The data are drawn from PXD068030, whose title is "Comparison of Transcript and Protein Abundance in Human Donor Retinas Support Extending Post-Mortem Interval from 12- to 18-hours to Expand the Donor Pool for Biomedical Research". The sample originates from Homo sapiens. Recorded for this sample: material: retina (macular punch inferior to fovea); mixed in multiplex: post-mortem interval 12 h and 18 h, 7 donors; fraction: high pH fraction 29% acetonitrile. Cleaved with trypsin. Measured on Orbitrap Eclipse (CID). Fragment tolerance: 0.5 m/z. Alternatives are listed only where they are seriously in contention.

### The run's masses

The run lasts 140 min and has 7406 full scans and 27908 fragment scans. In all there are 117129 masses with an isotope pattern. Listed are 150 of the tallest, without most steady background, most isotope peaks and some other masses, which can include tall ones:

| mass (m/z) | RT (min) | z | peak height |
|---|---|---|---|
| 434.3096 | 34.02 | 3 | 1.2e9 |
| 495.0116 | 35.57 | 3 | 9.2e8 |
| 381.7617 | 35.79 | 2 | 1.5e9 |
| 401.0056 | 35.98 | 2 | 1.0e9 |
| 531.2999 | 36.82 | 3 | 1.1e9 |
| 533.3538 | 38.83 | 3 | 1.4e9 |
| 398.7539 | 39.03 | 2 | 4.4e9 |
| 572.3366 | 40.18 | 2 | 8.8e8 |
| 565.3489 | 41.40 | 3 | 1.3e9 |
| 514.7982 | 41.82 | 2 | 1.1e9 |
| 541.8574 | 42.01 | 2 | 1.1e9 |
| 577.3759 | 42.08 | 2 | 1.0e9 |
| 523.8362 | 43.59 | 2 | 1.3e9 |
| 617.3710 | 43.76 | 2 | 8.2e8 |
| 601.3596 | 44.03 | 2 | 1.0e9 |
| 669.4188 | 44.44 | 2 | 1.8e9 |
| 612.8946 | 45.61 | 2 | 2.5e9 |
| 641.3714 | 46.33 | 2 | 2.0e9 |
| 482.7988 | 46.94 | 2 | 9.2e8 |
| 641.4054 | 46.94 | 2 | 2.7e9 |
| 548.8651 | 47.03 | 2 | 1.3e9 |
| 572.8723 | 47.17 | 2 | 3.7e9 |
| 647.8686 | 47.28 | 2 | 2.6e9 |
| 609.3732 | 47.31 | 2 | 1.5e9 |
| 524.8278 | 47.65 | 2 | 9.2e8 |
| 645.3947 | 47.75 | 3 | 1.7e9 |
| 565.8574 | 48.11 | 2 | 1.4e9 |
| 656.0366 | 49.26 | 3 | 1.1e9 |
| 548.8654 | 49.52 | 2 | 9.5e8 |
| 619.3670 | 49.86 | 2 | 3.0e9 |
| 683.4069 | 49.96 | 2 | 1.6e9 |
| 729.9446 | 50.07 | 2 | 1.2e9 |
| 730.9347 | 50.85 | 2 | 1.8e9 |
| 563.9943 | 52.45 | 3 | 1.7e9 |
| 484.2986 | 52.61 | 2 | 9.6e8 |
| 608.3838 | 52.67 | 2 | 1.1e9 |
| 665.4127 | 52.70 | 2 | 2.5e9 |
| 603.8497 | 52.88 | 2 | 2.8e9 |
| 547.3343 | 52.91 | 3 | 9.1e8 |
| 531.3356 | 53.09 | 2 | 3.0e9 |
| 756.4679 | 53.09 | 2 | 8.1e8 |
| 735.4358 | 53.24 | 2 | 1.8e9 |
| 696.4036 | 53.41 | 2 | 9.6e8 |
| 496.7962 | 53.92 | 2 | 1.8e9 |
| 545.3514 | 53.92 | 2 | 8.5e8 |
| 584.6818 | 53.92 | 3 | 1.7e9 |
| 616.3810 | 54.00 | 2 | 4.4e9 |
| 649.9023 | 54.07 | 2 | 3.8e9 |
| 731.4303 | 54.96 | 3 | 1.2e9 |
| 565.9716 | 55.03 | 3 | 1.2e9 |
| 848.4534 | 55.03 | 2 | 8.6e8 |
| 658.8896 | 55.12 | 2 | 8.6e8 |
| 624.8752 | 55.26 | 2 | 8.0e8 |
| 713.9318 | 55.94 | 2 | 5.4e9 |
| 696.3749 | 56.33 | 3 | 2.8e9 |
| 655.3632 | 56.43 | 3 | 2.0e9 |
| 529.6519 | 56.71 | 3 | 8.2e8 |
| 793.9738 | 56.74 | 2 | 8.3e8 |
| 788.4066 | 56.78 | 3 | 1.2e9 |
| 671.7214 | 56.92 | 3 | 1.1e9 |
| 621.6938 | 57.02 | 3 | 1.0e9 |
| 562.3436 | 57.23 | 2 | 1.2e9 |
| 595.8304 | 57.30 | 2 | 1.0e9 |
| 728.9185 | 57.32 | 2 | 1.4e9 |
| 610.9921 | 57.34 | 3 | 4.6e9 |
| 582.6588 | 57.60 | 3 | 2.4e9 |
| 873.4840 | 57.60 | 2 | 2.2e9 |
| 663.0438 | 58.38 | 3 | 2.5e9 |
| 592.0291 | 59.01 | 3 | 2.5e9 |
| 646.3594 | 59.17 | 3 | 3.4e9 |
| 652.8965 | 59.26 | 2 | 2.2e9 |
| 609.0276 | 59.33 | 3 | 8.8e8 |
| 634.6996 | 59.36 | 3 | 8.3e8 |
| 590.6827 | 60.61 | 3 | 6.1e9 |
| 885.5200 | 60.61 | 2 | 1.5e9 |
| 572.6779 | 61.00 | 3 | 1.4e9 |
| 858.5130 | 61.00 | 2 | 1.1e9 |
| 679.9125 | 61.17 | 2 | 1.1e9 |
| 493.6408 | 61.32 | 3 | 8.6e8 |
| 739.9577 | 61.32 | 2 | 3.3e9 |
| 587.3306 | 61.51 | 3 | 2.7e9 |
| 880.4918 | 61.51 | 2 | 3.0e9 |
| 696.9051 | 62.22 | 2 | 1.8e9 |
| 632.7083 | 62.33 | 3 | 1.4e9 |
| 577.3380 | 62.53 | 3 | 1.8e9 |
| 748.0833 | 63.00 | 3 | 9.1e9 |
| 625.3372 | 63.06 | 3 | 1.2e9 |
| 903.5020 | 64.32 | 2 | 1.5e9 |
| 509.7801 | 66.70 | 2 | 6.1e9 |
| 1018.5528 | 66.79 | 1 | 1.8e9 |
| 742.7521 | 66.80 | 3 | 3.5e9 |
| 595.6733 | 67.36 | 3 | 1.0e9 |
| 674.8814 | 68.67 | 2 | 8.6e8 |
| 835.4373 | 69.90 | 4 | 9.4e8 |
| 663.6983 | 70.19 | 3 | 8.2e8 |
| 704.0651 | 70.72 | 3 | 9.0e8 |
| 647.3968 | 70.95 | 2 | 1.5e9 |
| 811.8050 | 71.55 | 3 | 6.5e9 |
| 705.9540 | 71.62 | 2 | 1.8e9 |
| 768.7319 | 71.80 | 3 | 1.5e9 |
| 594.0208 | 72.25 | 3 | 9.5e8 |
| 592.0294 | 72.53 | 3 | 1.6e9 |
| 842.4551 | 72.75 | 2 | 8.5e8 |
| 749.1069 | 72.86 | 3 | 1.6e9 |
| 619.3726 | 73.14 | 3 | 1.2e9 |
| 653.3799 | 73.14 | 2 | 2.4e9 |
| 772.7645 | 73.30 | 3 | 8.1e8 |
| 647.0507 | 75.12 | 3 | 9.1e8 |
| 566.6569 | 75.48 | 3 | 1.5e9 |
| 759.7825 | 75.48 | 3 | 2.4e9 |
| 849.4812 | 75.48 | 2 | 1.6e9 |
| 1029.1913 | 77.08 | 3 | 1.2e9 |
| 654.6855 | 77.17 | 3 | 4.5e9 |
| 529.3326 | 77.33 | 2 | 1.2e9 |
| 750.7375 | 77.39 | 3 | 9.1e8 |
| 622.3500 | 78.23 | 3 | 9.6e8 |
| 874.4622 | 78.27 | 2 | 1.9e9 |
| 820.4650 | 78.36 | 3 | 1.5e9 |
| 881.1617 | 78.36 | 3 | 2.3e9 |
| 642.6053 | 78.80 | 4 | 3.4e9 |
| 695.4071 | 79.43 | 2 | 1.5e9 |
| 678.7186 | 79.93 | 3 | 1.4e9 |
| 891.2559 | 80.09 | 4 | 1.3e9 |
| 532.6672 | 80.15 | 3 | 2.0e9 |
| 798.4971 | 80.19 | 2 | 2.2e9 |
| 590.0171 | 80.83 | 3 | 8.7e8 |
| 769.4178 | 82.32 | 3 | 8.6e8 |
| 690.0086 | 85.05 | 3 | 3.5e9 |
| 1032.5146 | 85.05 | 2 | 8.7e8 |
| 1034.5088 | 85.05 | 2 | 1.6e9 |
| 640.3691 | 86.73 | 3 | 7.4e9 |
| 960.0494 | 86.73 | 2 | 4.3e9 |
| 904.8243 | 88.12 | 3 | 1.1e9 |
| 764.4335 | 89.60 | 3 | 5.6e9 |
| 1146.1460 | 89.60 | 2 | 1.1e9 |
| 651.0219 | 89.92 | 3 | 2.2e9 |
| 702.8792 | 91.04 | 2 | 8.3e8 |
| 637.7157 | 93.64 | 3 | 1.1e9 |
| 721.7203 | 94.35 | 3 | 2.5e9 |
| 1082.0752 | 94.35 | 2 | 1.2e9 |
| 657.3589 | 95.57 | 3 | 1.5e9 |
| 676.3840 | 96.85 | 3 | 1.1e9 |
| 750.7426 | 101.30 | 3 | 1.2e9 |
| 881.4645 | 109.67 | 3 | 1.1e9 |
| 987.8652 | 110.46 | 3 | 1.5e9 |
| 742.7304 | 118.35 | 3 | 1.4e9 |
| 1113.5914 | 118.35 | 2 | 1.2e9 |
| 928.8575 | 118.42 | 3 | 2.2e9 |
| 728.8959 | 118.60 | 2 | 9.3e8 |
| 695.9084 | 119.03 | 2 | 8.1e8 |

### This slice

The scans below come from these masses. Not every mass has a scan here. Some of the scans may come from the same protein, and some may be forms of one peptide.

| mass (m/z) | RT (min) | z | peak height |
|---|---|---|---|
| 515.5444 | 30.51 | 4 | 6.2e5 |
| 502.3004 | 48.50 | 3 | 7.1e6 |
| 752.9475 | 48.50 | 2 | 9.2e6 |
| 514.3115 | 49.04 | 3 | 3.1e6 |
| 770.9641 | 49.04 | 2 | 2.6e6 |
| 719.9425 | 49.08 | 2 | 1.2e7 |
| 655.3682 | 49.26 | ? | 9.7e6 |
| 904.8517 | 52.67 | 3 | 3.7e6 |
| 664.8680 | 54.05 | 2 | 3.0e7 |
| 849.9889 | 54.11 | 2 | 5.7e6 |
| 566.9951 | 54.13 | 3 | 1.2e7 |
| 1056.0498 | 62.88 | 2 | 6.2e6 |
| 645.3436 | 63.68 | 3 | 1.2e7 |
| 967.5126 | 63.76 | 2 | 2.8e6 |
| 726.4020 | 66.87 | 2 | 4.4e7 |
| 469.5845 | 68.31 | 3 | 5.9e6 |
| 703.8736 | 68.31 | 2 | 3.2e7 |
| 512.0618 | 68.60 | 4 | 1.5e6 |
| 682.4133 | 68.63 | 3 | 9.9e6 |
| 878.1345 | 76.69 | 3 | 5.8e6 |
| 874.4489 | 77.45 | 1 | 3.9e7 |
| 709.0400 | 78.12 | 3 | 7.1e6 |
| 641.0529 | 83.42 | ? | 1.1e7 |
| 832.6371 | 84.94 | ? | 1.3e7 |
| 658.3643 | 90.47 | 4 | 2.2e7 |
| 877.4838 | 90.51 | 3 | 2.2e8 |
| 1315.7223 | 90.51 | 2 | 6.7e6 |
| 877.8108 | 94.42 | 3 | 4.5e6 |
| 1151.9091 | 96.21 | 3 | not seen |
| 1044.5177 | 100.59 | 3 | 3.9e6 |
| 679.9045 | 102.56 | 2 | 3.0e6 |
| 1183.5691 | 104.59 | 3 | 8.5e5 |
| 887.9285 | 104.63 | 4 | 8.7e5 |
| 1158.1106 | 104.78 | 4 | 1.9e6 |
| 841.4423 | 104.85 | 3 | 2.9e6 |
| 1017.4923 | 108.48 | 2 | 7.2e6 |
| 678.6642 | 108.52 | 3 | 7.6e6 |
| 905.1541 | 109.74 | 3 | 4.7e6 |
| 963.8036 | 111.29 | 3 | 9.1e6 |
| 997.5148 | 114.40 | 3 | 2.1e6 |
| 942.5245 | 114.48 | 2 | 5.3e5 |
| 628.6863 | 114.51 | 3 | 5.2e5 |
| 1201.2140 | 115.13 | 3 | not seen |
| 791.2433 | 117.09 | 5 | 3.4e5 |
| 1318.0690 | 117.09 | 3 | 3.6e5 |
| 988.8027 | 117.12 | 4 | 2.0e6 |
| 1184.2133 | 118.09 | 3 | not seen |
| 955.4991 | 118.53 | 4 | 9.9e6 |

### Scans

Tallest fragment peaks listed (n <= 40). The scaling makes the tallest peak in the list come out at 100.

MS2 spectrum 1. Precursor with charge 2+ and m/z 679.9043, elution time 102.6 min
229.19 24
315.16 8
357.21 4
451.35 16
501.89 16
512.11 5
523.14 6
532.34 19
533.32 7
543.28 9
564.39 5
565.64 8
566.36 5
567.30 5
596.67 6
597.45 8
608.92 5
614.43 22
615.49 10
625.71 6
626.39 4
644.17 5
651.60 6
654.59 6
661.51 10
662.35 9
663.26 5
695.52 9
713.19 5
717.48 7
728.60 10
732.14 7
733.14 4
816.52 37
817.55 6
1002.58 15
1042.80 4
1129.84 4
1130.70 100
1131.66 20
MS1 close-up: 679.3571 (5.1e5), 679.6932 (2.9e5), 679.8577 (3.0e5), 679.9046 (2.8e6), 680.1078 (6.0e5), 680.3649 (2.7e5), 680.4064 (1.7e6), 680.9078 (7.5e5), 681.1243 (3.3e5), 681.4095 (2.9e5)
Rank 1: (tmtpro)-LEGLVWQPL
Probability: 99%
Fragment matches:
229.19	y2
357.21	y3
543.28	y4
717.48	b4
816.52	b5
817.55	b5 iso1
1002.58	b6
1130.70	b7
1131.66	b7 iso1

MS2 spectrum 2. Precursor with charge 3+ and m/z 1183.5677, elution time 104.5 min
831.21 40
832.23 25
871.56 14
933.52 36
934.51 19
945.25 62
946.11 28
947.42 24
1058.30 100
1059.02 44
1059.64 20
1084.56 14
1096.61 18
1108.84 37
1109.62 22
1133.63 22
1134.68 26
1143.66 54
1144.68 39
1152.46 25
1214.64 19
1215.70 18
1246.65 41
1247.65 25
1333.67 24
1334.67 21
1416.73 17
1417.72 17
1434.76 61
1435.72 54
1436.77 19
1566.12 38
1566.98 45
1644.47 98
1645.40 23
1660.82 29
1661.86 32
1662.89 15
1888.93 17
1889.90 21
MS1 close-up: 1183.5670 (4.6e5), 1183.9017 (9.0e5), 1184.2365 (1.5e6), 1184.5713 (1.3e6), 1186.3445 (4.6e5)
Rank 1: (tmtpro)-NDYSYWLSTPEPMPMSMAPITGENIRPF
Probability: 90%
Fragment matches:
831.21	y15^2
933.52	y8
934.51	y8 iso1
945.25	y17^2
947.42	b5
1058.30	y19^2
1059.02	b15^2
1108.84	y20^2
1133.63	b6
1143.66	y10
1144.68	y10 iso1
1152.46	y21^2
1214.64	y11
1215.70	y11 iso1
1246.65	b7
1247.65	b7 iso1
1333.67	b8
1334.67	b8 iso1
1416.73	b9-18
1417.72	b9-17 or y25-18^2
1434.76	b9
1435.72	b9 iso1
1566.12	y27^2 or b25^2
1660.82	b11 or y15
1888.93	b13 or y17

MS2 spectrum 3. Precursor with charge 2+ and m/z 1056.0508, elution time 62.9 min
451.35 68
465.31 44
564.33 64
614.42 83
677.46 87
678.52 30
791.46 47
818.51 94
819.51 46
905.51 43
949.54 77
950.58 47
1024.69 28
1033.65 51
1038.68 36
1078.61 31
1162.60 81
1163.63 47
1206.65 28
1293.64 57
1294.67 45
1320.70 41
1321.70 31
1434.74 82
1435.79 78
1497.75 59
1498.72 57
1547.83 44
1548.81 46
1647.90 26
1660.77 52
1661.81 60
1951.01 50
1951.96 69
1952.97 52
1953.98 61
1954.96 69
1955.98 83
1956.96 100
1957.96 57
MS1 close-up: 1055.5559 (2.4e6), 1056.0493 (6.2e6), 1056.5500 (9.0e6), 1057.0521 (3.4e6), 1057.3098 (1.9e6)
Rank 1: (tmtpro)-C(cam)VINNQEMGFYK(tmtpro)
Probability: 99%
Fragment matches:
451.35	y1
465.31	b1
564.33	b2
614.42	y2
677.46	b3
678.52	b3 iso1
791.46	b4
818.51	y4
819.51	y4 iso1
905.51	b5
949.54	y5
950.58	y5 iso1
1033.65	b6
1078.61	y6
1162.60	b7
1163.63	b7 iso1
1206.65	y7
1293.64	b8
1294.67	b8 iso1
1320.70	y8
1321.70	y8 iso1
1434.74	y9
1435.79	y9 iso1
1497.75	b10
1498.72	b10 iso1
1547.83	y10
1548.81	y10 iso1
1660.77	b11
1661.81	b11 iso1

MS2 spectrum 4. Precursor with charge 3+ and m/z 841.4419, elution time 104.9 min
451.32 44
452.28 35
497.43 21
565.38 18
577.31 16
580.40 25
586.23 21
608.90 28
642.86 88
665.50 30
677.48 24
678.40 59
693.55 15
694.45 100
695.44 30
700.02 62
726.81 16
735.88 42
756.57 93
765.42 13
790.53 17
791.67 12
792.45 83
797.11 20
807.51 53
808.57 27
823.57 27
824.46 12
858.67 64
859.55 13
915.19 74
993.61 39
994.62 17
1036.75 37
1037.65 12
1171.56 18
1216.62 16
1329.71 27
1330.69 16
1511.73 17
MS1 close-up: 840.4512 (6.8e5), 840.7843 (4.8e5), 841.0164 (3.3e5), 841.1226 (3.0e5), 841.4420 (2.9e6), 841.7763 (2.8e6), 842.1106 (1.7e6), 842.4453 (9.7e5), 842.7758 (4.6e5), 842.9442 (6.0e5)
Rank 1: (tmtpro)-FLQDC(triox)QELSLWINEK(tmtpro)
Probability: 85%
Other possibilities: anything else, probability 15%
Fragment matches:
451.32	y1
497.43	y5^2
565.38	b2
580.40	y2
608.90	b7^2
665.50	a3 or b8^2
677.48	y3-17
693.55	b3
694.45	y3
695.44	y3 iso1
700.02	b9-18^2
756.57	b10-18^2
765.42	b10^2
790.53	y4-17 or b4-18
807.51	y4
858.67	b11^2
915.19	b12^2
993.61	y5
994.62	y5 iso1
1036.75	b14^2
1216.62	b7
1329.71	b8
1330.69	b8 iso1
1511.73	b10-18

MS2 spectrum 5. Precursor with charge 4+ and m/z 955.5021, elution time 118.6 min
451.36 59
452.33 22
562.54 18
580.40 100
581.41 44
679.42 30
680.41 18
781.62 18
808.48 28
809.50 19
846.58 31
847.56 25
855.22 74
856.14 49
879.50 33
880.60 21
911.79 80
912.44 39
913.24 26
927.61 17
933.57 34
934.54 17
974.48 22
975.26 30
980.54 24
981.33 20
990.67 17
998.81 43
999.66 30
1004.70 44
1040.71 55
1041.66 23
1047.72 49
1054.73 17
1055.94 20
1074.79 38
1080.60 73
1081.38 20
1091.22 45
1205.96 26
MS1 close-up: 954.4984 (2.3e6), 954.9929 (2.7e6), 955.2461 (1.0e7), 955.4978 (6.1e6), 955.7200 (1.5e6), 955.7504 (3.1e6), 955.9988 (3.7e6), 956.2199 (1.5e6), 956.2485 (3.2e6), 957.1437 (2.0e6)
Rank 1: (tmtpro)-GILEESPSEAEDFISGITQTMVEAVAEVEK(tmtpro) isolated at M+2
Probability: 90%
Fragment matches:
451.36	y1
452.33	y1 iso1
580.40	y2
581.41	y2 iso1
679.42	y3
680.41	y3 iso1
781.62	b12^2
808.48	y4
846.58	b5
879.50	y5
880.60	y5 iso1
933.57	b6
934.54	b6 iso1
974.48	b16-18^2
998.81	y16^2

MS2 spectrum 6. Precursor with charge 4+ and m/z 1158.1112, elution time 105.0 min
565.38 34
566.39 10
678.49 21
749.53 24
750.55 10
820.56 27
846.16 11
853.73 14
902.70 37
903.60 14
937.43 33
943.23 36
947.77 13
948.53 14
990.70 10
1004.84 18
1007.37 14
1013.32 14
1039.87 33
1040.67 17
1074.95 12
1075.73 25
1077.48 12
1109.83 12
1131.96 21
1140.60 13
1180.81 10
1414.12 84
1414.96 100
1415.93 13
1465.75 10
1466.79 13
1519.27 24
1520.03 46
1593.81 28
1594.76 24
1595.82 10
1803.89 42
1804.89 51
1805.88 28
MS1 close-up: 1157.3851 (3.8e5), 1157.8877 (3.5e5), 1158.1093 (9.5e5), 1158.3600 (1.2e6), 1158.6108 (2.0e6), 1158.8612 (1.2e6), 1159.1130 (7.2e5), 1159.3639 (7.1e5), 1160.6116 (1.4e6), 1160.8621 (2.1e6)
Rank 1: (tmtpro)-ASQTQQEDSGEQPLPPTSNQDLGEASLQATLLGLAALNK(tmtpro)
Probability: 90%
Fragment matches:
565.38	y2
566.39	y2 iso1
678.49	y3
749.53	y4
750.55	y4 iso1
820.56	y5
846.16	b13^2
902.70	b14^2
948.53	b6
990.70	y7
1077.48	b7
1414.12	y25^2
1465.75	b11
1519.27	y27^2
1593.81	b12
1594.76	b12 iso1
1803.89	b14
1804.89	b14 iso1

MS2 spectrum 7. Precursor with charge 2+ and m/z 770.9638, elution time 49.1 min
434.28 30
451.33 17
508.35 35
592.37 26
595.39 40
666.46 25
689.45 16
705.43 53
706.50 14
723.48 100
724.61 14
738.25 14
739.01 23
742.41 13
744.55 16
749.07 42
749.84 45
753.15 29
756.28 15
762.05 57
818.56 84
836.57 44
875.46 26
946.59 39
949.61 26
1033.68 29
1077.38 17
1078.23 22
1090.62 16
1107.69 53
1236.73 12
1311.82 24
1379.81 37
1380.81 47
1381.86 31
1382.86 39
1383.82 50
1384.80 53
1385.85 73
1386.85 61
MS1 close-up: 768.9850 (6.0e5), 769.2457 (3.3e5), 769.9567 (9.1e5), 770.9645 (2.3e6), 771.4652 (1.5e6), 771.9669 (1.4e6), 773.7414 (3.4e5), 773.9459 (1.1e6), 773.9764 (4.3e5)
Rank 1: (tmtpro)-EGTLLGASGK(tmtpro)
Probability: 99%
Fragment matches:
434.28	b1
451.33	y1
508.35	y2
592.37	b3
595.39	y3
666.46	y4
705.43	b4
706.50	b4 iso1
723.48	y5
724.61	y5 iso1
762.05	parent-18^2
818.56	b5
836.57	y6
875.46	b6
946.59	b7
949.61	y7
1033.68	b8 or y8-17
1090.62	b9
1107.69	y9

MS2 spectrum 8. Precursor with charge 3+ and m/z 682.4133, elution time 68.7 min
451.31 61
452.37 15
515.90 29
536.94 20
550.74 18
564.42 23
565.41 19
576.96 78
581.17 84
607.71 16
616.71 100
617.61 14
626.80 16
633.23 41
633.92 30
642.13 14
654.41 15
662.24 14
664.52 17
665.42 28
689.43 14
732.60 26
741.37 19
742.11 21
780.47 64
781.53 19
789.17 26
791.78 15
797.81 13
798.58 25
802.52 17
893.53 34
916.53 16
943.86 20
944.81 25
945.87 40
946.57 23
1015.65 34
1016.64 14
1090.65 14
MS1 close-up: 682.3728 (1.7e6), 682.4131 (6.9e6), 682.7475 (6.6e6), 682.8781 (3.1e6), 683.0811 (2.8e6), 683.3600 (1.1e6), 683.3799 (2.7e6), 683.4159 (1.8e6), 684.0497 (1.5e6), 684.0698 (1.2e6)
Rank 1: (tmtpro)-AEIAINVHLDTLK(tmtpro)
Probability: 99%
Fragment matches:
451.31	y1
452.37	y1 iso1
515.90	y6^2
564.42	y2
576.96	b8^2
633.23	b9^2
665.42	y3
689.43	b4
732.60	b11-18^2
741.37	b11^2
780.47	y4
781.53	y4 iso1
789.17	b12-18^2
797.81	b12^2
802.52	b5
893.53	y5
916.53	b6
1015.65	b7
1016.64	b7 iso1

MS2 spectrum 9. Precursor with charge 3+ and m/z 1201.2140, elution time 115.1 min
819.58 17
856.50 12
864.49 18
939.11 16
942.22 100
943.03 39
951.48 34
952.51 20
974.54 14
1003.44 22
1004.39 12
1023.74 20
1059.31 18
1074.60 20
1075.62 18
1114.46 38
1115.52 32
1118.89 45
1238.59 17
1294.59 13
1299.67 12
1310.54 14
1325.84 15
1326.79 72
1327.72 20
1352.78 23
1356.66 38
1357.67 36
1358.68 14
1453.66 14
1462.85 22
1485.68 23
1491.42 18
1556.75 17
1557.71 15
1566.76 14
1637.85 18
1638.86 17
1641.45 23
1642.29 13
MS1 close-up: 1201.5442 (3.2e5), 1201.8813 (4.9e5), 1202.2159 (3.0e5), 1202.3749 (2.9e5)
Rank 1: (tmtpro)-DSMFAFAYTDLANMYAEGGQYSNAEDIFR
Probability: 90%
Fragment matches:
819.58	b12^2
856.50	b5
864.49	y7
942.22	b14^2
951.48	y8
952.51	y8 iso1
1003.44	b6
1004.39	b6 iso1
1023.74	b15^2
1059.31	b16^2
1074.60	b7
1114.46	y9
1115.52	y9 iso1
1299.67	y11
1356.66	y12
1357.67	y12 iso1
1453.66	b10
1485.68	y13
1556.75	y14
1557.71	y14 iso1
1566.76	b11
1637.85	b12
1638.86	b12 iso1

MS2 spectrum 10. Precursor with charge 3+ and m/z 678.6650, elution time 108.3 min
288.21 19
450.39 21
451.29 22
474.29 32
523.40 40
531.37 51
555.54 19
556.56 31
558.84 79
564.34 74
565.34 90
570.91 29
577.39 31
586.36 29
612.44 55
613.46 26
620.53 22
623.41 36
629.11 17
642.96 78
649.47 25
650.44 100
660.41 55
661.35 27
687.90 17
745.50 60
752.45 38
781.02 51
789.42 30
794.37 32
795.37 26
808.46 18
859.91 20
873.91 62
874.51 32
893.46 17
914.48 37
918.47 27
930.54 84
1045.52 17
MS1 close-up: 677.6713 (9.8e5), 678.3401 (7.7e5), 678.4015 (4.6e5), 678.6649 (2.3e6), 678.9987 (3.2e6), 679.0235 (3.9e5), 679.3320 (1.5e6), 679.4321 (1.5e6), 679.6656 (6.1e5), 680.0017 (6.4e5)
Rank 1: (tmtpro)-FFWEMAEEEGWIR
Probability: 99%
Fragment matches:
288.21	y2
474.29	y3
531.37	y4
558.84	b6^2
623.41	b7^2
660.41	y5
661.35	y5 iso1
687.90	b8^2
752.45	b9^2
781.02	b10^2
789.42	y6
873.91	b11^2
914.48	b4
918.47	y7
930.54	b12^2
1045.52	b5

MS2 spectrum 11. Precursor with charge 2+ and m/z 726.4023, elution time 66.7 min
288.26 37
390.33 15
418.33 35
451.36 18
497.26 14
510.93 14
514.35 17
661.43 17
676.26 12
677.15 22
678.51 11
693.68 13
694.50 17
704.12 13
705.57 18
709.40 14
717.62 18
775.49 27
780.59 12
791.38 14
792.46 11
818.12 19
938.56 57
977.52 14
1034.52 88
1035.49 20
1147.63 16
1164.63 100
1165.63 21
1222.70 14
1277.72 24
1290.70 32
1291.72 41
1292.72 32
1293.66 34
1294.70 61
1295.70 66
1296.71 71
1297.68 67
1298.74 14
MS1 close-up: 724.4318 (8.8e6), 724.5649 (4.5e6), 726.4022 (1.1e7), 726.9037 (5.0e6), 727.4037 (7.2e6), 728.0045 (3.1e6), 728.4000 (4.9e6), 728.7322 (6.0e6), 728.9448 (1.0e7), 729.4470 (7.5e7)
Rank 1: (tmtpro)-LGWNYPEIR
Probability: 99%
Fragment matches:
288.26	y2
390.33	a1
418.33	b1
497.26	y4-17
514.35	y4
661.43	b3
717.62	parent-18^2
775.49	b4
791.38	y6
938.56	b5
977.52	y7
1034.52	y8
1147.63	b7-17
1164.63	b7
1165.63	b7 iso1
1277.72	b8

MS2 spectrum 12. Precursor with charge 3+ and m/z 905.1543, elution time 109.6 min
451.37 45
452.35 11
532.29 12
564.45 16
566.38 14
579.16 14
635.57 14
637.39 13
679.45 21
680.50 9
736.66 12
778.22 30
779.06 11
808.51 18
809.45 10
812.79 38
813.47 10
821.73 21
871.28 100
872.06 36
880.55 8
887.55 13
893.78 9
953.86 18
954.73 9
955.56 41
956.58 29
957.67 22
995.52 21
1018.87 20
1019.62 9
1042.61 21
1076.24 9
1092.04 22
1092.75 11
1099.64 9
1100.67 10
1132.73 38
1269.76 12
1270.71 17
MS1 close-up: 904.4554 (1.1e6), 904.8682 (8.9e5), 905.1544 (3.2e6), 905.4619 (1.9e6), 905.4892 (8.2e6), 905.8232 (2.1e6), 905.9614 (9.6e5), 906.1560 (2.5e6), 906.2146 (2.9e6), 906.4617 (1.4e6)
Rank 1: (tmtpro)-FLYEELGLDSTSVFEDLK(tmtpro)
Probability: 99%
Fragment matches:
451.37	y1
564.45	y2
635.57	b8^2
679.45	y3
680.50	y3 iso1
736.66	b10^2
808.51	y4
809.45	y4 iso1
871.28	b13-18^2
953.86	b14^2
955.56	y5
956.58	y5 iso1
1099.64	b6
1269.76	b8

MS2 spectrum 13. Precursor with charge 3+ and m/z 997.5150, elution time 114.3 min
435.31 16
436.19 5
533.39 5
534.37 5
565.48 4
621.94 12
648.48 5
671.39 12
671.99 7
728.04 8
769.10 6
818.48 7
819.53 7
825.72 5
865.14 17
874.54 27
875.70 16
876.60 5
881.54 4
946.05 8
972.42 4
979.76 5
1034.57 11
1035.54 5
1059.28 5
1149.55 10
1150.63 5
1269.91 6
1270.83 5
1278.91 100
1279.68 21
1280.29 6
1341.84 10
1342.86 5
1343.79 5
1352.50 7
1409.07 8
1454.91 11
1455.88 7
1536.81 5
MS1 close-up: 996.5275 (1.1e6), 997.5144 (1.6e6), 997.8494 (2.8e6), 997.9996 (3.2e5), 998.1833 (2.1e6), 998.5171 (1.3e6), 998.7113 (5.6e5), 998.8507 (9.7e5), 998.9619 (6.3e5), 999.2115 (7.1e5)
Rank 1: (tmtpro)-DLPTSPVDLVINC(cam)LDC(cam)PENVFLR
Probability: 90%
Fragment matches:
435.31	y3
436.19	y3 iso1
533.39	b2
621.94	b9^2
648.48	y5
671.39	b10^2
728.04	b11^2
769.10	y12^2
818.48	b5
825.72	y13^2
865.14	b13^2
874.54	y7
875.70	y7 iso1
1034.57	y8
1035.54	y8 iso1
1059.28	b16^2
1149.55	y9
1150.63	y9 iso1
1269.91	b20-18^2
1278.91	b20^2
1341.84	b10
1342.86	b10 iso1
1352.50	b21^2
1409.07	b22^2
1454.91	b11
1455.88	b11 iso1
1536.81	y12

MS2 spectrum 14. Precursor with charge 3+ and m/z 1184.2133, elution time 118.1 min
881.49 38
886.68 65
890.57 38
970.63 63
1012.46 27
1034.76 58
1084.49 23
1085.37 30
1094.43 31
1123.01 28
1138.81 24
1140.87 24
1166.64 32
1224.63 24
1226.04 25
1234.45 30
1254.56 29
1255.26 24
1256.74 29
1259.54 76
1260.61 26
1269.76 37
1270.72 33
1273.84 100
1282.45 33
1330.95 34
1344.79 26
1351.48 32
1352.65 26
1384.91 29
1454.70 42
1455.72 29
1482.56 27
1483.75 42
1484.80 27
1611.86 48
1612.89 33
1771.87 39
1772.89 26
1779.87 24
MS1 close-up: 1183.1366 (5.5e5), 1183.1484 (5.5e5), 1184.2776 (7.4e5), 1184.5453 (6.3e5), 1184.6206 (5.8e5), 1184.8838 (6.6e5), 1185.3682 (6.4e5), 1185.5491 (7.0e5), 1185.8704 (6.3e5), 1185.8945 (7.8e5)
Rank 1: (tmtpro)-QFAAWFEEAVQC(cam)PDIGEANAMC(cam)LATC(cam)TR
Probability: 90%
Fragment matches:
881.49	y7
890.57	y16^2
970.63	y17^2
1012.46	y8
1034.76	y18^2
1166.64	b7-18
1234.45	b19^2
1454.70	y13
1455.72	y13 iso1
1483.75	b10
1484.80	b10 iso1
1611.86	b11
1612.89	b11 iso1
1771.87	b12
1772.89	b12 iso1
1779.87	y16

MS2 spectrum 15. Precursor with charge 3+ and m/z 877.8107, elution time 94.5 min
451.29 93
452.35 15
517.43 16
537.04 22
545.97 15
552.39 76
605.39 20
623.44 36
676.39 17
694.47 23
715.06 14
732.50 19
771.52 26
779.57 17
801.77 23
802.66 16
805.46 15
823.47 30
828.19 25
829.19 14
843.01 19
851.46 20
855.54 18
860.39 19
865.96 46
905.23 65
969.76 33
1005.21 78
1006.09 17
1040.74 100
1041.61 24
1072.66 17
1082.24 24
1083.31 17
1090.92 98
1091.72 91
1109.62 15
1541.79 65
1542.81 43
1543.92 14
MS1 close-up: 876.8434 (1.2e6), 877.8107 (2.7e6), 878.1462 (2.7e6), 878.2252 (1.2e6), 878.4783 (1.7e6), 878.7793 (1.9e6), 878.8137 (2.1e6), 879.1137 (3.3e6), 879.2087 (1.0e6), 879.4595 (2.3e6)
Rank 1: (tmtpro)-LVSQDN(deam)FGFDLPAVEAATK(tmtpro)
Probability: 85%
Other possibilities: (tmtpro)-LVSQ(deam)DNFGFDLPAVEAATK(tmtpro), probability 5%
Fragment matches (best match):
451.29	y1
452.35	y1 iso1
517.43	b2
545.97	y8^2
552.39	y2
605.39	y3-18
623.44	y3
676.39	y4-18
694.47	y4
715.06	b10^2
732.50	b4
771.52	b11^2
805.46	y5-18
823.47	y5
855.54	b13^2
905.23	b14^2
969.76	b15^2
1005.21	b16^2
1040.74	b17^2
1072.66	y8-18
1082.24	b18-18^2
1090.92	b18^2
1109.62	b7
1541.79	b11
1542.81	b11 iso1

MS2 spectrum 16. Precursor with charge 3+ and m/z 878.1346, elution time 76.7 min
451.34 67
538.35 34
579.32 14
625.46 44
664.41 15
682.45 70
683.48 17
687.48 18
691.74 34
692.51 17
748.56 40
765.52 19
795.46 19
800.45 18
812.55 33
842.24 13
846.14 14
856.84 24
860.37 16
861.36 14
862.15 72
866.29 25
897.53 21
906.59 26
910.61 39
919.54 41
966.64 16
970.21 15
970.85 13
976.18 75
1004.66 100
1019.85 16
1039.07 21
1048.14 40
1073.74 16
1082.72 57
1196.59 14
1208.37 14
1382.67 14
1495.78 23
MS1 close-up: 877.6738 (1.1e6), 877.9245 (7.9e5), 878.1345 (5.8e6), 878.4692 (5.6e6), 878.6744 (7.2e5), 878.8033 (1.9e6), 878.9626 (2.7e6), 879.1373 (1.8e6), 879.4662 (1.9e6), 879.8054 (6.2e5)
Rank 1: (tmtpro)-VAGSYGNDQWLQVDLGSSK(tmtpro)
Probability: 99%
Fragment matches:
451.34	y1
538.35	y2
625.46	y3
664.41	y4-18
682.45	y4
683.48	y4 iso1
691.74	b10^2
748.56	b11^2
795.46	y5
812.55	b12^2
862.15	b13^2
897.53	y13^2
910.61	y6
919.54	b14^2
976.18	b15^2
1004.66	b16^2
1039.07	b17-18^2
1048.14	b17^2
1082.72	b18-18^2
1196.59	b9
1382.67	b10
1495.78	b11

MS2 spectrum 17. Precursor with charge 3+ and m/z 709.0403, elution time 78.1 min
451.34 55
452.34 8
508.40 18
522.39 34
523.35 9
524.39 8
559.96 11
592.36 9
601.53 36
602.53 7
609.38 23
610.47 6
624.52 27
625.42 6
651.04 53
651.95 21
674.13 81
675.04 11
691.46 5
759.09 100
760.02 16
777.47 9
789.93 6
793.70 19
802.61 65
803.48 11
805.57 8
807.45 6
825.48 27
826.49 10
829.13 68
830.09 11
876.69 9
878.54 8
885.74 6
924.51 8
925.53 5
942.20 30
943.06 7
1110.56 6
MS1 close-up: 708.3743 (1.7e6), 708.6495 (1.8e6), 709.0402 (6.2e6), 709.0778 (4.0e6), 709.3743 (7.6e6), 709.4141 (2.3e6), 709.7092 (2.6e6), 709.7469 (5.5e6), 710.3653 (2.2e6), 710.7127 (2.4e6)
Rank 1: (tmtpro)-LETETHWVPVSWLHS
Probability: 99%
Fragment matches:
508.40	b6^2
592.36	b7-18^2
601.53	b7^2
624.52	y10^2
651.04	b8^2
674.13	b14^3
777.47	b4
789.93	y13^2
807.45	y7-18
825.48	y7
826.49	y7 iso1
876.69	b12-18^2
878.54	b5
885.74	b12^2
924.51	y8
925.53	y8 iso1
942.20	b13^2
1110.56	y9

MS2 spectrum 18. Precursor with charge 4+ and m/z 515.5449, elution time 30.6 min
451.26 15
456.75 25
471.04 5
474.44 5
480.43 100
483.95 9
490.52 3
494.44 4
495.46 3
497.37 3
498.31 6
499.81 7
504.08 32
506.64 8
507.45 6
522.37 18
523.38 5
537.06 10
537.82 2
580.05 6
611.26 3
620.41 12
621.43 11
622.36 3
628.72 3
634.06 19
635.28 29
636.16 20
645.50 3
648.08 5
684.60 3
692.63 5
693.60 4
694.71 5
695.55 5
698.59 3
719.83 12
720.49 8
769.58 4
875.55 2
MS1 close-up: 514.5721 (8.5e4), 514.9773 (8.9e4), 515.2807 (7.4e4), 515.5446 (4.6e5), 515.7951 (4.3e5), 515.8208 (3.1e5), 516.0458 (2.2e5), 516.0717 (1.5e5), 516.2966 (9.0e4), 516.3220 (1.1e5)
Rank 1: (tmtpro)-GSNTTSHLHQAVAK(tmtpro)
Probability: 99%
Fragment matches:
451.26	y1
456.75	b10^3
480.43	b11^3
522.37	y2
523.38	y2 iso1
537.06	b13^3
620.41	b9^2
648.08	y9^2
698.59	y10^2
719.83	b11^2
769.58	b12^2

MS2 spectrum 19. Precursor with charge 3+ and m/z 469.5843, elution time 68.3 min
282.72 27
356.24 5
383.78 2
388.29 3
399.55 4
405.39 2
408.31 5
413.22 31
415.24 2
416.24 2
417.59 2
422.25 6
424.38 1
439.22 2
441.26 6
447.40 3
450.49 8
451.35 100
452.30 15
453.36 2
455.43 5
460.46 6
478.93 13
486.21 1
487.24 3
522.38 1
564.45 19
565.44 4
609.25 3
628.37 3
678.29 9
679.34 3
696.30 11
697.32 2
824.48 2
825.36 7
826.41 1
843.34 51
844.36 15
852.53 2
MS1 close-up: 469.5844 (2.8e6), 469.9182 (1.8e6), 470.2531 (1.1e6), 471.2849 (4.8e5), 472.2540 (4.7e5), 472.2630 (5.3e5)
Rank 1: (ac)-GDHAWSFLK(tmtpro)
Probability: 95%
Fragment matches:
282.72	y2^2
356.24	y3^2
413.22	b7-18^2
422.25	b7^2
451.35	y1
452.30	y1 iso1
478.93	b8^2
564.45	y2
565.44	y2 iso1
609.25	b5
678.29	b6-18
679.34	b6-18 iso1
696.30	b6
697.32	b6 iso1
825.36	b7-18
826.41	b7-18 iso1
843.34	b7
844.36	b7 iso1

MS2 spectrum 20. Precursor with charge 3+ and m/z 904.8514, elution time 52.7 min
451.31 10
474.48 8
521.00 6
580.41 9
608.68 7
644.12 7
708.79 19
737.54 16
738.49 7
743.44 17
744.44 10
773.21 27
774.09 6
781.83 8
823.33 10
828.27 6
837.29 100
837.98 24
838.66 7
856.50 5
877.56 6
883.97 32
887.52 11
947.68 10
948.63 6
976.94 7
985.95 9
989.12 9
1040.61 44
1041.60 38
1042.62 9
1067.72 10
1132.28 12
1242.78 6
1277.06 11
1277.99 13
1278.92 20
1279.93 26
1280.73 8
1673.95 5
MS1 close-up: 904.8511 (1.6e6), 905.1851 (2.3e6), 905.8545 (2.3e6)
Rank 1: (tmtpro)-K(tmtpro)PLPGNAEEQPSLYEK(tmtpro)
Probability: 99%
Fragment matches:
451.31	y1
474.48	b3^2
521.00	y6^2
580.41	y2
608.68	b6^2
644.12	b7^2
708.79	b8^2
737.54	b1
738.49	b1 iso1
743.44	y3
744.44	y3 iso1
773.21	b9^2
837.29	b10^2
838.66	y4-18
856.50	y4
947.68	b3
948.63	b3 iso1
985.95	b13^2
1040.61	y6

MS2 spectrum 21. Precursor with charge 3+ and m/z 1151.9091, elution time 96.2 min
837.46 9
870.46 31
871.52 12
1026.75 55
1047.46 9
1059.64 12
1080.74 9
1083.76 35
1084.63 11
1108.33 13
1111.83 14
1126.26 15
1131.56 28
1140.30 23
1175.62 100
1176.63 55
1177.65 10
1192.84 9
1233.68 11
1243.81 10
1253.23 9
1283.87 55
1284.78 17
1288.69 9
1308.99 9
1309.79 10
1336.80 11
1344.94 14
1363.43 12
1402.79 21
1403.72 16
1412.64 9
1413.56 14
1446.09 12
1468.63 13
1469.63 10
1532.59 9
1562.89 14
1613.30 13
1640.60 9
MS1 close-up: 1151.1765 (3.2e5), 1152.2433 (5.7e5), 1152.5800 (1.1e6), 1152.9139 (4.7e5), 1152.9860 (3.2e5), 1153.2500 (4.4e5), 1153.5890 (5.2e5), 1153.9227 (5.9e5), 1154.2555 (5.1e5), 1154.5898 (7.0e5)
Rank 1: (tmtpro)-HLDYLIQC(cam)TNEM(ox)NVNIPQLADSLFER
Probability: 90%
Fragment matches:
837.46	y7
1026.75	b14^2
1059.64	b6
1083.76	b15^2
1140.30	b16^2
1175.62	y10
1176.63	y10 iso1
1243.81	b18-18^2
1288.69	y11
1344.94	b20^2
1402.79	y12
1403.72	y12 iso1
1446.09	b22^2
1562.89	b10
1640.60	b25^2

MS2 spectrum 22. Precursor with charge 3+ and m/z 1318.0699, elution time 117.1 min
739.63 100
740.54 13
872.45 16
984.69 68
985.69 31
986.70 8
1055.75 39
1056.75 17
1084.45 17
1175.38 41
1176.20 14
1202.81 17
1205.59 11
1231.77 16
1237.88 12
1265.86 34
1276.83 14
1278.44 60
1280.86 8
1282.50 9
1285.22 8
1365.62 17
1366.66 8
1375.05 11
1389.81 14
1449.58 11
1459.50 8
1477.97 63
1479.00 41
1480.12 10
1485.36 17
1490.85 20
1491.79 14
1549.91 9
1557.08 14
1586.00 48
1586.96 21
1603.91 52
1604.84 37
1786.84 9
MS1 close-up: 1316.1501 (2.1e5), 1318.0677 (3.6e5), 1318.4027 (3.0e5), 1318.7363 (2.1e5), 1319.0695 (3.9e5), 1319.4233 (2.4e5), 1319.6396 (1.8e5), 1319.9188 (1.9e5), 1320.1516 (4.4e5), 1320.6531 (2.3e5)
Rank 1: (tmtpro)-TEADVEQQALTLPDLAEQFAPPDIAPPLLIK(tmtpro)
Probability: 90%
Fragment matches:
739.63	y11^2
984.69	y6
985.69	y6 iso1
1055.75	y7
1056.75	y7 iso1
1175.38	y19^2
1202.81	b19^2
1205.59	b8
1231.77	y20^2
1265.86	y9-18
1276.83	b9
1282.50	y21^2
1389.81	b10
1449.58	b24^2
1477.97	y11
1479.00	y11 iso1
1490.85	b11
1491.79	b11 iso1
1603.91	b12
1604.84	b12 iso1

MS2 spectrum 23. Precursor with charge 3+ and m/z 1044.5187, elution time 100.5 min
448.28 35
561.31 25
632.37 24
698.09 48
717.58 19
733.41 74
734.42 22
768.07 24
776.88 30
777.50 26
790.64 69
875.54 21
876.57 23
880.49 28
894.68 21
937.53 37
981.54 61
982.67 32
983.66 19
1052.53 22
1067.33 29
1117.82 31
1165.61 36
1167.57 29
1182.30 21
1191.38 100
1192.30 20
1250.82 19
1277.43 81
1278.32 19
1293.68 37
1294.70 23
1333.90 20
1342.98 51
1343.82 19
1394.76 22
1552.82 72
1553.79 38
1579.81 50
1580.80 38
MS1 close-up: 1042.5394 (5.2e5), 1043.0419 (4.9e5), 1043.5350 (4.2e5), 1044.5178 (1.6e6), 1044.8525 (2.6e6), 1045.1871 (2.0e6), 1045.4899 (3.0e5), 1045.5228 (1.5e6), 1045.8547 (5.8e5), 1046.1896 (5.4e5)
Rank 1: (tmtpro)-EMQMIDLQTGTPWESVTFTALGTDR
Probability: 99%
Fragment matches:
448.28	y4
561.31	y5
632.37	y6
698.09	b9^2
733.41	y7
734.42	y7 iso1
776.88	b11^2
790.64	y14^2
880.49	y8
937.53	b5
981.54	y9
982.67	y9 iso1
1052.53	b6
1067.33	b16-18^2
1117.82	b17-18^2
1165.61	b7
1167.57	y11
1191.38	b18-18^2
1250.82	b19^2
1277.43	b20-18^2
1293.68	b8
1294.70	b8 iso1
1333.90	b21-18^2
1342.98	b21^2
1394.76	b9
1552.82	b11
1553.79	b11 iso1
1579.81	y14
1580.80	y14 iso1

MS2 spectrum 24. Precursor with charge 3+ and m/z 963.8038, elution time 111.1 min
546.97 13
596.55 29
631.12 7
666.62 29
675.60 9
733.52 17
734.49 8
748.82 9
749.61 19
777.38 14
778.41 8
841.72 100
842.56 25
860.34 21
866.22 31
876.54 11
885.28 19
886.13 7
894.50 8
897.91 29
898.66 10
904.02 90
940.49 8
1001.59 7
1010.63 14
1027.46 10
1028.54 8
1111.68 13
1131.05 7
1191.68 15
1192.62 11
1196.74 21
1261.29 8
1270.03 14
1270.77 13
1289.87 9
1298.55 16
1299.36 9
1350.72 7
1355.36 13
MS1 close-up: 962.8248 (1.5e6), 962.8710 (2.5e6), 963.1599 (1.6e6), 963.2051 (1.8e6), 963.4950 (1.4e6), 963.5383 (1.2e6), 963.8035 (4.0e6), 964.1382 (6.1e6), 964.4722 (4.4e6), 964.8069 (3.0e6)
Rank 1: (tmtpro)-ATQQPFDVSAFNASYSDSGLFGIY
Probability: 60%
Other possibilities: anything else, probability 40%
Fragment matches:
546.97	b7^2
675.60	b10^2
733.52	b4
734.49	b4 iso1
841.72	b13^2
885.28	b14^2
940.49	y9-18
1191.68	b8
1192.62	b8 iso1
1270.03	b21^2
1298.55	b22^2

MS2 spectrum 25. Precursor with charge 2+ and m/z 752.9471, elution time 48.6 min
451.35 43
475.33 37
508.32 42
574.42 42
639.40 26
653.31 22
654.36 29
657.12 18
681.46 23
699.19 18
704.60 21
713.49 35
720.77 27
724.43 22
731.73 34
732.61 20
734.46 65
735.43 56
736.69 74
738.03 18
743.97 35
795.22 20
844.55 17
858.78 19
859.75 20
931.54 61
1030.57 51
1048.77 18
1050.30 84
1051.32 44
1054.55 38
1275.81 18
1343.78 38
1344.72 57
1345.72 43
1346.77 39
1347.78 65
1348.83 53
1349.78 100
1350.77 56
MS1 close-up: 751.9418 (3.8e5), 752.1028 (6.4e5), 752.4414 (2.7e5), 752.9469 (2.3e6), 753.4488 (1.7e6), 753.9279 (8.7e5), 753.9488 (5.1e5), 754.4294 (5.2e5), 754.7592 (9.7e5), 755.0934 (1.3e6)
Rank 1: (tmtpro)-GIVSYTEK(tmtpro)
Probability: 99%
Fragment matches:
451.35	y1
475.33	b2
574.42	b3
681.46	y3
743.97	parent-18^2
844.55	y4
931.54	y5
1030.57	y6
1054.55	b7

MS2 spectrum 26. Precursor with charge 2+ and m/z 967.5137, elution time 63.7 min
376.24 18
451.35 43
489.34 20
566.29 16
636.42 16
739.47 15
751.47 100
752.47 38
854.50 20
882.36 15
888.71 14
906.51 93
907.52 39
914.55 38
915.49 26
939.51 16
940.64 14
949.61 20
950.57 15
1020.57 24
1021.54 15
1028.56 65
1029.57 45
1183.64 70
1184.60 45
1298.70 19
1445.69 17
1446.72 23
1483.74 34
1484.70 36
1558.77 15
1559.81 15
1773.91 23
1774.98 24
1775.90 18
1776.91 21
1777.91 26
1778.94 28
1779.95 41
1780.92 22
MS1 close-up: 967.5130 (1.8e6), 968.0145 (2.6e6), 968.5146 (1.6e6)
Rank 1: (tmtpro)-ALFDYNPNEDK(tmtpro)
Probability: 99%
Fragment matches:
376.24	b1
451.35	y1
489.34	b2
566.29	y2
636.42	b3
751.47	b4
752.47	b4 iso1
906.51	y5
907.52	y5 iso1
914.55	b5
915.49	b5 iso1
1020.57	y6
1021.54	y6 iso1
1028.56	b6
1029.57	b6 iso1
1183.64	y7
1184.60	y7 iso1
1298.70	y8
1445.69	y9
1483.74	b10
1484.70	b10 iso1
1558.77	y10
1559.81	y10 iso1

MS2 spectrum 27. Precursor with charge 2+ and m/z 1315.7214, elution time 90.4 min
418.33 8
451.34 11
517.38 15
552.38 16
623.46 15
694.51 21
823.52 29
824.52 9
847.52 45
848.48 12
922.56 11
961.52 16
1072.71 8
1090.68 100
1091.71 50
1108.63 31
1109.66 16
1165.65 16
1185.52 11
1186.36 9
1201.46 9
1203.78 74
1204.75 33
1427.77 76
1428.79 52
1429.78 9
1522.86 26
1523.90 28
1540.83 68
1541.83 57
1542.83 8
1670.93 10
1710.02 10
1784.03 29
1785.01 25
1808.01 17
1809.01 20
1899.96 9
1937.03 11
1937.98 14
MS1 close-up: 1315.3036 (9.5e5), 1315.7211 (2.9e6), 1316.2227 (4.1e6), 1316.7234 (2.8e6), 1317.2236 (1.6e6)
Against scan 15, this peptide measures about 0.98 Da lighter. Shared peaks include scan 15's b2, y1, y2, y3, y4 and y5.
Rank 1: (tmtpro)-LVSQDNFGFDLPAVEAATK(tmtpro)
Probability: 99%
Fragment matches:
418.33	b1
451.34	y1
517.38	b2
552.38	y2
623.46	y3
694.51	y4
823.52	y5
824.52	y5 iso1
847.52	b5
848.48	b5 iso1
922.56	y6
961.52	b6
1072.71	y8-18
1090.68	y8
1091.71	y8 iso1
1108.63	b7
1109.66	b7 iso1
1165.65	b8
1203.78	y9
1204.75	y9 iso1
1427.77	b10
1428.79	b10 iso1
1522.86	y12
1523.90	b11-17
1540.83	b11
1541.83	b11 iso1
1784.03	y14
1785.01	y14 iso1
1808.01	b14
1809.01	b14 iso1
1937.03	b15
1937.98	b15 iso1

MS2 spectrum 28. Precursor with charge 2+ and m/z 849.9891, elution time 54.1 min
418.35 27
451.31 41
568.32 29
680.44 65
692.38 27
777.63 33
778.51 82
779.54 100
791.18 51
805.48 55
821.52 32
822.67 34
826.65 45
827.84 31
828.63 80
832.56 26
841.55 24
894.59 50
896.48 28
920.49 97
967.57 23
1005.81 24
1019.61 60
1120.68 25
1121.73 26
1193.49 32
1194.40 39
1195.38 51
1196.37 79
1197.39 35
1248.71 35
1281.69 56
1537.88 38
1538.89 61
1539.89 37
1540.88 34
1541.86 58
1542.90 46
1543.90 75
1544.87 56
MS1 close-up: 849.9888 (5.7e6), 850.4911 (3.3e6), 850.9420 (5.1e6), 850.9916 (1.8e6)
Rank 1: (tmtpro)-LC(cam)NIDVTQK(tmtpro)
Probability: 99%
Fragment matches:
418.35	b1
451.31	y1
680.44	y3
692.38	b3
779.54	y4
805.48	b4
894.59	y5
920.49	b5
1019.61	b6
1120.68	b7
1121.73	y7
1248.71	b8
1281.69	y8

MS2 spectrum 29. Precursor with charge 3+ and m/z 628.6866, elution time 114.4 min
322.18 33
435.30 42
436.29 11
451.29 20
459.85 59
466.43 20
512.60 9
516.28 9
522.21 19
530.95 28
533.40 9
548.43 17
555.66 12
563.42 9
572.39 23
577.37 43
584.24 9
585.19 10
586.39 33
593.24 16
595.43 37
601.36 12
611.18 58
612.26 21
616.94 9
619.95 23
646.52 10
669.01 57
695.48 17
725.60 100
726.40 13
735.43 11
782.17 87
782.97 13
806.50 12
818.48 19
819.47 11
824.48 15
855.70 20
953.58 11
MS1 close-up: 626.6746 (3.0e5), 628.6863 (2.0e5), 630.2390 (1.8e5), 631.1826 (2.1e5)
Rank 1: (tmtpro)-EVLGDLEEFLIFR
Probability: 99%
Fragment matches:
322.18	y2
435.30	y3
436.29	y3 iso1
466.43	b6^2
530.95	b7^2
533.40	b2
548.43	y4
586.39	b8-18^2
595.43	b8^2
619.95	y10^2
646.52	b3
669.01	b9^2
695.48	y5
725.60	b10^2
782.17	b11^2
806.50	y6-18
818.48	b5
819.47	b5 iso1
824.48	y6
855.70	b12^2
953.58	y7

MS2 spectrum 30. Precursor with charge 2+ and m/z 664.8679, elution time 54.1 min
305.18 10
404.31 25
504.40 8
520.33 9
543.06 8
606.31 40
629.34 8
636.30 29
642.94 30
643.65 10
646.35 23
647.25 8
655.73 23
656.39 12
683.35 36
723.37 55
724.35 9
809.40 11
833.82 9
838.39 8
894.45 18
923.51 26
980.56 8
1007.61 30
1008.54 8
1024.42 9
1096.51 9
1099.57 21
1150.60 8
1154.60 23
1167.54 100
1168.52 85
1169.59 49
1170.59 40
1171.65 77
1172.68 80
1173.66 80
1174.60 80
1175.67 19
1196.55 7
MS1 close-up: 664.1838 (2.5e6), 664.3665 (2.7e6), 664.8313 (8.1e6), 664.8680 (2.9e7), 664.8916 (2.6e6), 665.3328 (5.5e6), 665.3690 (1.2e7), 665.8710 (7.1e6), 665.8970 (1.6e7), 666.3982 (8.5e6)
Rank 1: (tmtpro)-TNYPNIFR
Probability: 99%
Fragment matches:
305.18	y2-17
520.33	b2
629.34	y5-17
646.35	y5
647.25	y5 iso1
655.73	parent-18^2
683.35	b3
809.40	y6
894.45	b5
923.51	y7
1007.61	b6
1008.54	b6 iso1
1154.60	b7

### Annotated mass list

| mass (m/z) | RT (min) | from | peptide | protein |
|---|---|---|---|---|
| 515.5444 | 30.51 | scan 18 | (tmtpro)-GSNTTSHLHQAVAK(tmtpro) | UQCRC2 |
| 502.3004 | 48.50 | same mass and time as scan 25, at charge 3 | (tmtpro)-GIVSYTEK(tmtpro) | PREPL |
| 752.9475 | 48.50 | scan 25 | (tmtpro)-GIVSYTEK(tmtpro) | PREPL |
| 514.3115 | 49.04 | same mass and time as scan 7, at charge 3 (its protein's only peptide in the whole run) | (tmtpro)-EGTLLGASGK(tmtpro) | IGSF9B (rests on one peptide) |
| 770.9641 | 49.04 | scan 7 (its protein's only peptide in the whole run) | (tmtpro)-EGTLLGASGK(tmtpro) | IGSF9B (rests on one peptide) |
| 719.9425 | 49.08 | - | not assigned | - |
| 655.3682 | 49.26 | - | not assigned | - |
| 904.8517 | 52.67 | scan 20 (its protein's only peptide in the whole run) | (tmtpro)-K(tmtpro)PLPGNAEEQPSLYEK(tmtpro) | TMEM35A (rests on one peptide) |
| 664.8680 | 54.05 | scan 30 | (tmtpro)-TNYPNIFR | CNGA1 (or a close relative) |
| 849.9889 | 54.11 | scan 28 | (tmtpro)-LC(cam)NIDVTQK(tmtpro) | ATP6V0A1 |
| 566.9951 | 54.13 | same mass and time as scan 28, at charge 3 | (tmtpro)-LC(cam)NIDVTQK(tmtpro) | ATP6V0A1 |
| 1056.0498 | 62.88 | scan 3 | (tmtpro)-C(cam)VINNQEMGFYK(tmtpro) | SPTBN1 |
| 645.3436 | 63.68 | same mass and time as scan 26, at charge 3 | (tmtpro)-ALFDYNPNEDK(tmtpro) | MPP7 |
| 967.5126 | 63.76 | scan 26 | (tmtpro)-ALFDYNPNEDK(tmtpro) | MPP7 |
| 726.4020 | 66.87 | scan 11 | (tmtpro)-LGWNYPEIR | CNGA1 |
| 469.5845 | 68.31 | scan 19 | (ac)-GDHAWSFLK(tmtpro) | SLC25A4 |
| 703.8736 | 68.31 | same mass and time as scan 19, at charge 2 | (ac)-GDHAWSFLK(tmtpro) | SLC25A4 |
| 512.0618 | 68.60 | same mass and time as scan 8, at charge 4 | (tmtpro)-AEIAINVHLDTLK(tmtpro) | CNGA1 (or a close relative) |
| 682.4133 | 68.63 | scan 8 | (tmtpro)-AEIAINVHLDTLK(tmtpro) | CNGA1 (or a close relative) |
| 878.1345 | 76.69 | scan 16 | (tmtpro)-VAGSYGNDQWLQVDLGSSK(tmtpro) | MFGE8 |
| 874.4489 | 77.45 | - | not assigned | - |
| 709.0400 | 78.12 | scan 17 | (tmtpro)-LETETHWVPVSWLHS | MPP7 |
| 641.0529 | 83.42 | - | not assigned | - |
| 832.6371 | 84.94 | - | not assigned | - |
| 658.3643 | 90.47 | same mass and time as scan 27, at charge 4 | (tmtpro)-LVSQDNFGFDLPAVEAATK(tmtpro) | SPTBN1 |
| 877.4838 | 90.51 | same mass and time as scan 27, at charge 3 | (tmtpro)-LVSQDNFGFDLPAVEAATK(tmtpro) | SPTBN1 |
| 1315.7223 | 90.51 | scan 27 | (tmtpro)-LVSQDNFGFDLPAVEAATK(tmtpro) | SPTBN1 |
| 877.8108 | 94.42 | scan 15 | (tmtpro)-LVSQDN(deam)FGFDLPAVEAATK(tmtpro) (site uncertain) | SPTBN1 |
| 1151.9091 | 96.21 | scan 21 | (tmtpro)-HLDYLIQC(cam)TNEM(ox)NVNIPQLADSLFER | PICALM |
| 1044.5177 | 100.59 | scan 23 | (tmtpro)-EMQMIDLQTGTPWESVTFTALGTDR | BCS1L |
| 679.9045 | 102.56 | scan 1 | (tmtpro)-LEGLVWQPL | ARHGEF37 |
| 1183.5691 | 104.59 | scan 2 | (tmtpro)-NDYSYWLSTPEPMPMSMAPITGENIRPF | COL4A1 |
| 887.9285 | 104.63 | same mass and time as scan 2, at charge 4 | (tmtpro)-NDYSYWLSTPEPMPMSMAPITGENIRPF | COL4A1 |
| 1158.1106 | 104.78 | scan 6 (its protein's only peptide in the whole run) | (tmtpro)-ASQTQQEDSGEQPLPPTSNQDLGEASLQATLLGLAALNK(tmtpro) | GHDC (rests on one peptide) |
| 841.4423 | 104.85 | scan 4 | (tmtpro)-FLQDC(triox)QELSLWINEK(tmtpro) | SPTBN1 |
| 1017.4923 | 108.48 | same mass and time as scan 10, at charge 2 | (tmtpro)-FFWEMAEEEGWIR | SPTBN1 |
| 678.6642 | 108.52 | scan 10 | (tmtpro)-FFWEMAEEEGWIR | SPTBN1 |
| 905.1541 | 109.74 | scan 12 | (tmtpro)-FLYEELGLDSTSVFEDLK(tmtpro) | PREPL |
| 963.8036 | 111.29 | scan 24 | (tmtpro)-ATQQPFDVSAFNASYSDSGLFGIY (uncertain) | UQCRC2, if the peptide is right |
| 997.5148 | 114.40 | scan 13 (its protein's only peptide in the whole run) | (tmtpro)-DLPTSPVDLVINC(cam)LDC(cam)PENVFLR | EDC3 (rests on one peptide) |
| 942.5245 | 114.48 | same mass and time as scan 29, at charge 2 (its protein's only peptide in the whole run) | (tmtpro)-EVLGDLEEFLIFR | ABCA3 (rests on one peptide) |
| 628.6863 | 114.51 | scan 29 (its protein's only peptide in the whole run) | (tmtpro)-EVLGDLEEFLIFR | ABCA3 (rests on one peptide) |
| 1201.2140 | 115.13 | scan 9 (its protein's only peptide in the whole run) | (tmtpro)-DSMFAFAYTDLANMYAEGGQYSNAEDIFR | IFIT5 (rests on one peptide) |
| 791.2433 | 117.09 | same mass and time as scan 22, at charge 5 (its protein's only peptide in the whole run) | (tmtpro)-TEADVEQQALTLPDLAEQFAPPDIAPPLLIK(tmtpro) | PIK3R1 (rests on one peptide) |
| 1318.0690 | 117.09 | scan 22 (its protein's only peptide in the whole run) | (tmtpro)-TEADVEQQALTLPDLAEQFAPPDIAPPLLIK(tmtpro) | PIK3R1 (rests on one peptide) |
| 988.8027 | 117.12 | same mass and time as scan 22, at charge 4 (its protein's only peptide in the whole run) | (tmtpro)-TEADVEQQALTLPDLAEQFAPPDIAPPLLIK(tmtpro) | PIK3R1 (rests on one peptide) |
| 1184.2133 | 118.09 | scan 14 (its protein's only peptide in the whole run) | (tmtpro)-QFAAWFEEAVQC(cam)PDIGEANAMC(cam)LATC(cam)TR | PNPO (rests on one peptide) |
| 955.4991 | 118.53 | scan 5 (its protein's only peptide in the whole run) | (tmtpro)-GILEESPSEAEDFISGITQTMVEAVAEVEK(tmtpro) isolated at M+2 | ZNF638 (rests on one peptide) |

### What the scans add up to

- Scans 3, 4, 10, 15 and 27: 4 peptides of Spectrin beta chain, non-erythrocytic 1 (SPTBN1, Q01082). These scans cover residues 444-462, 643-655, 1280-1294 and 2227-2238 of its 2364 residues.
- Scans 8, 11 and 30: 3 peptides of Cyclic nucleotide-gated channel alpha-1 (CNGA1, P29973). These scans cover residues 259-267, 288-295 and 459-471 of its 686 residues. 2 of the peptides could also come from a close relative.
- Scans 12 and 25: 2 peptides of Prolyl endopeptidase-like (PREPL, Q4J6C6). These scans cover residues 652-659 and 705-722 of its 727 residues.
- Scans 17 and 26: 2 peptides of MAGUK p55 subfamily member 7 (MPP7, Q5T2T1). These scans cover residues 235-245 and 562-576 of its 576 residues.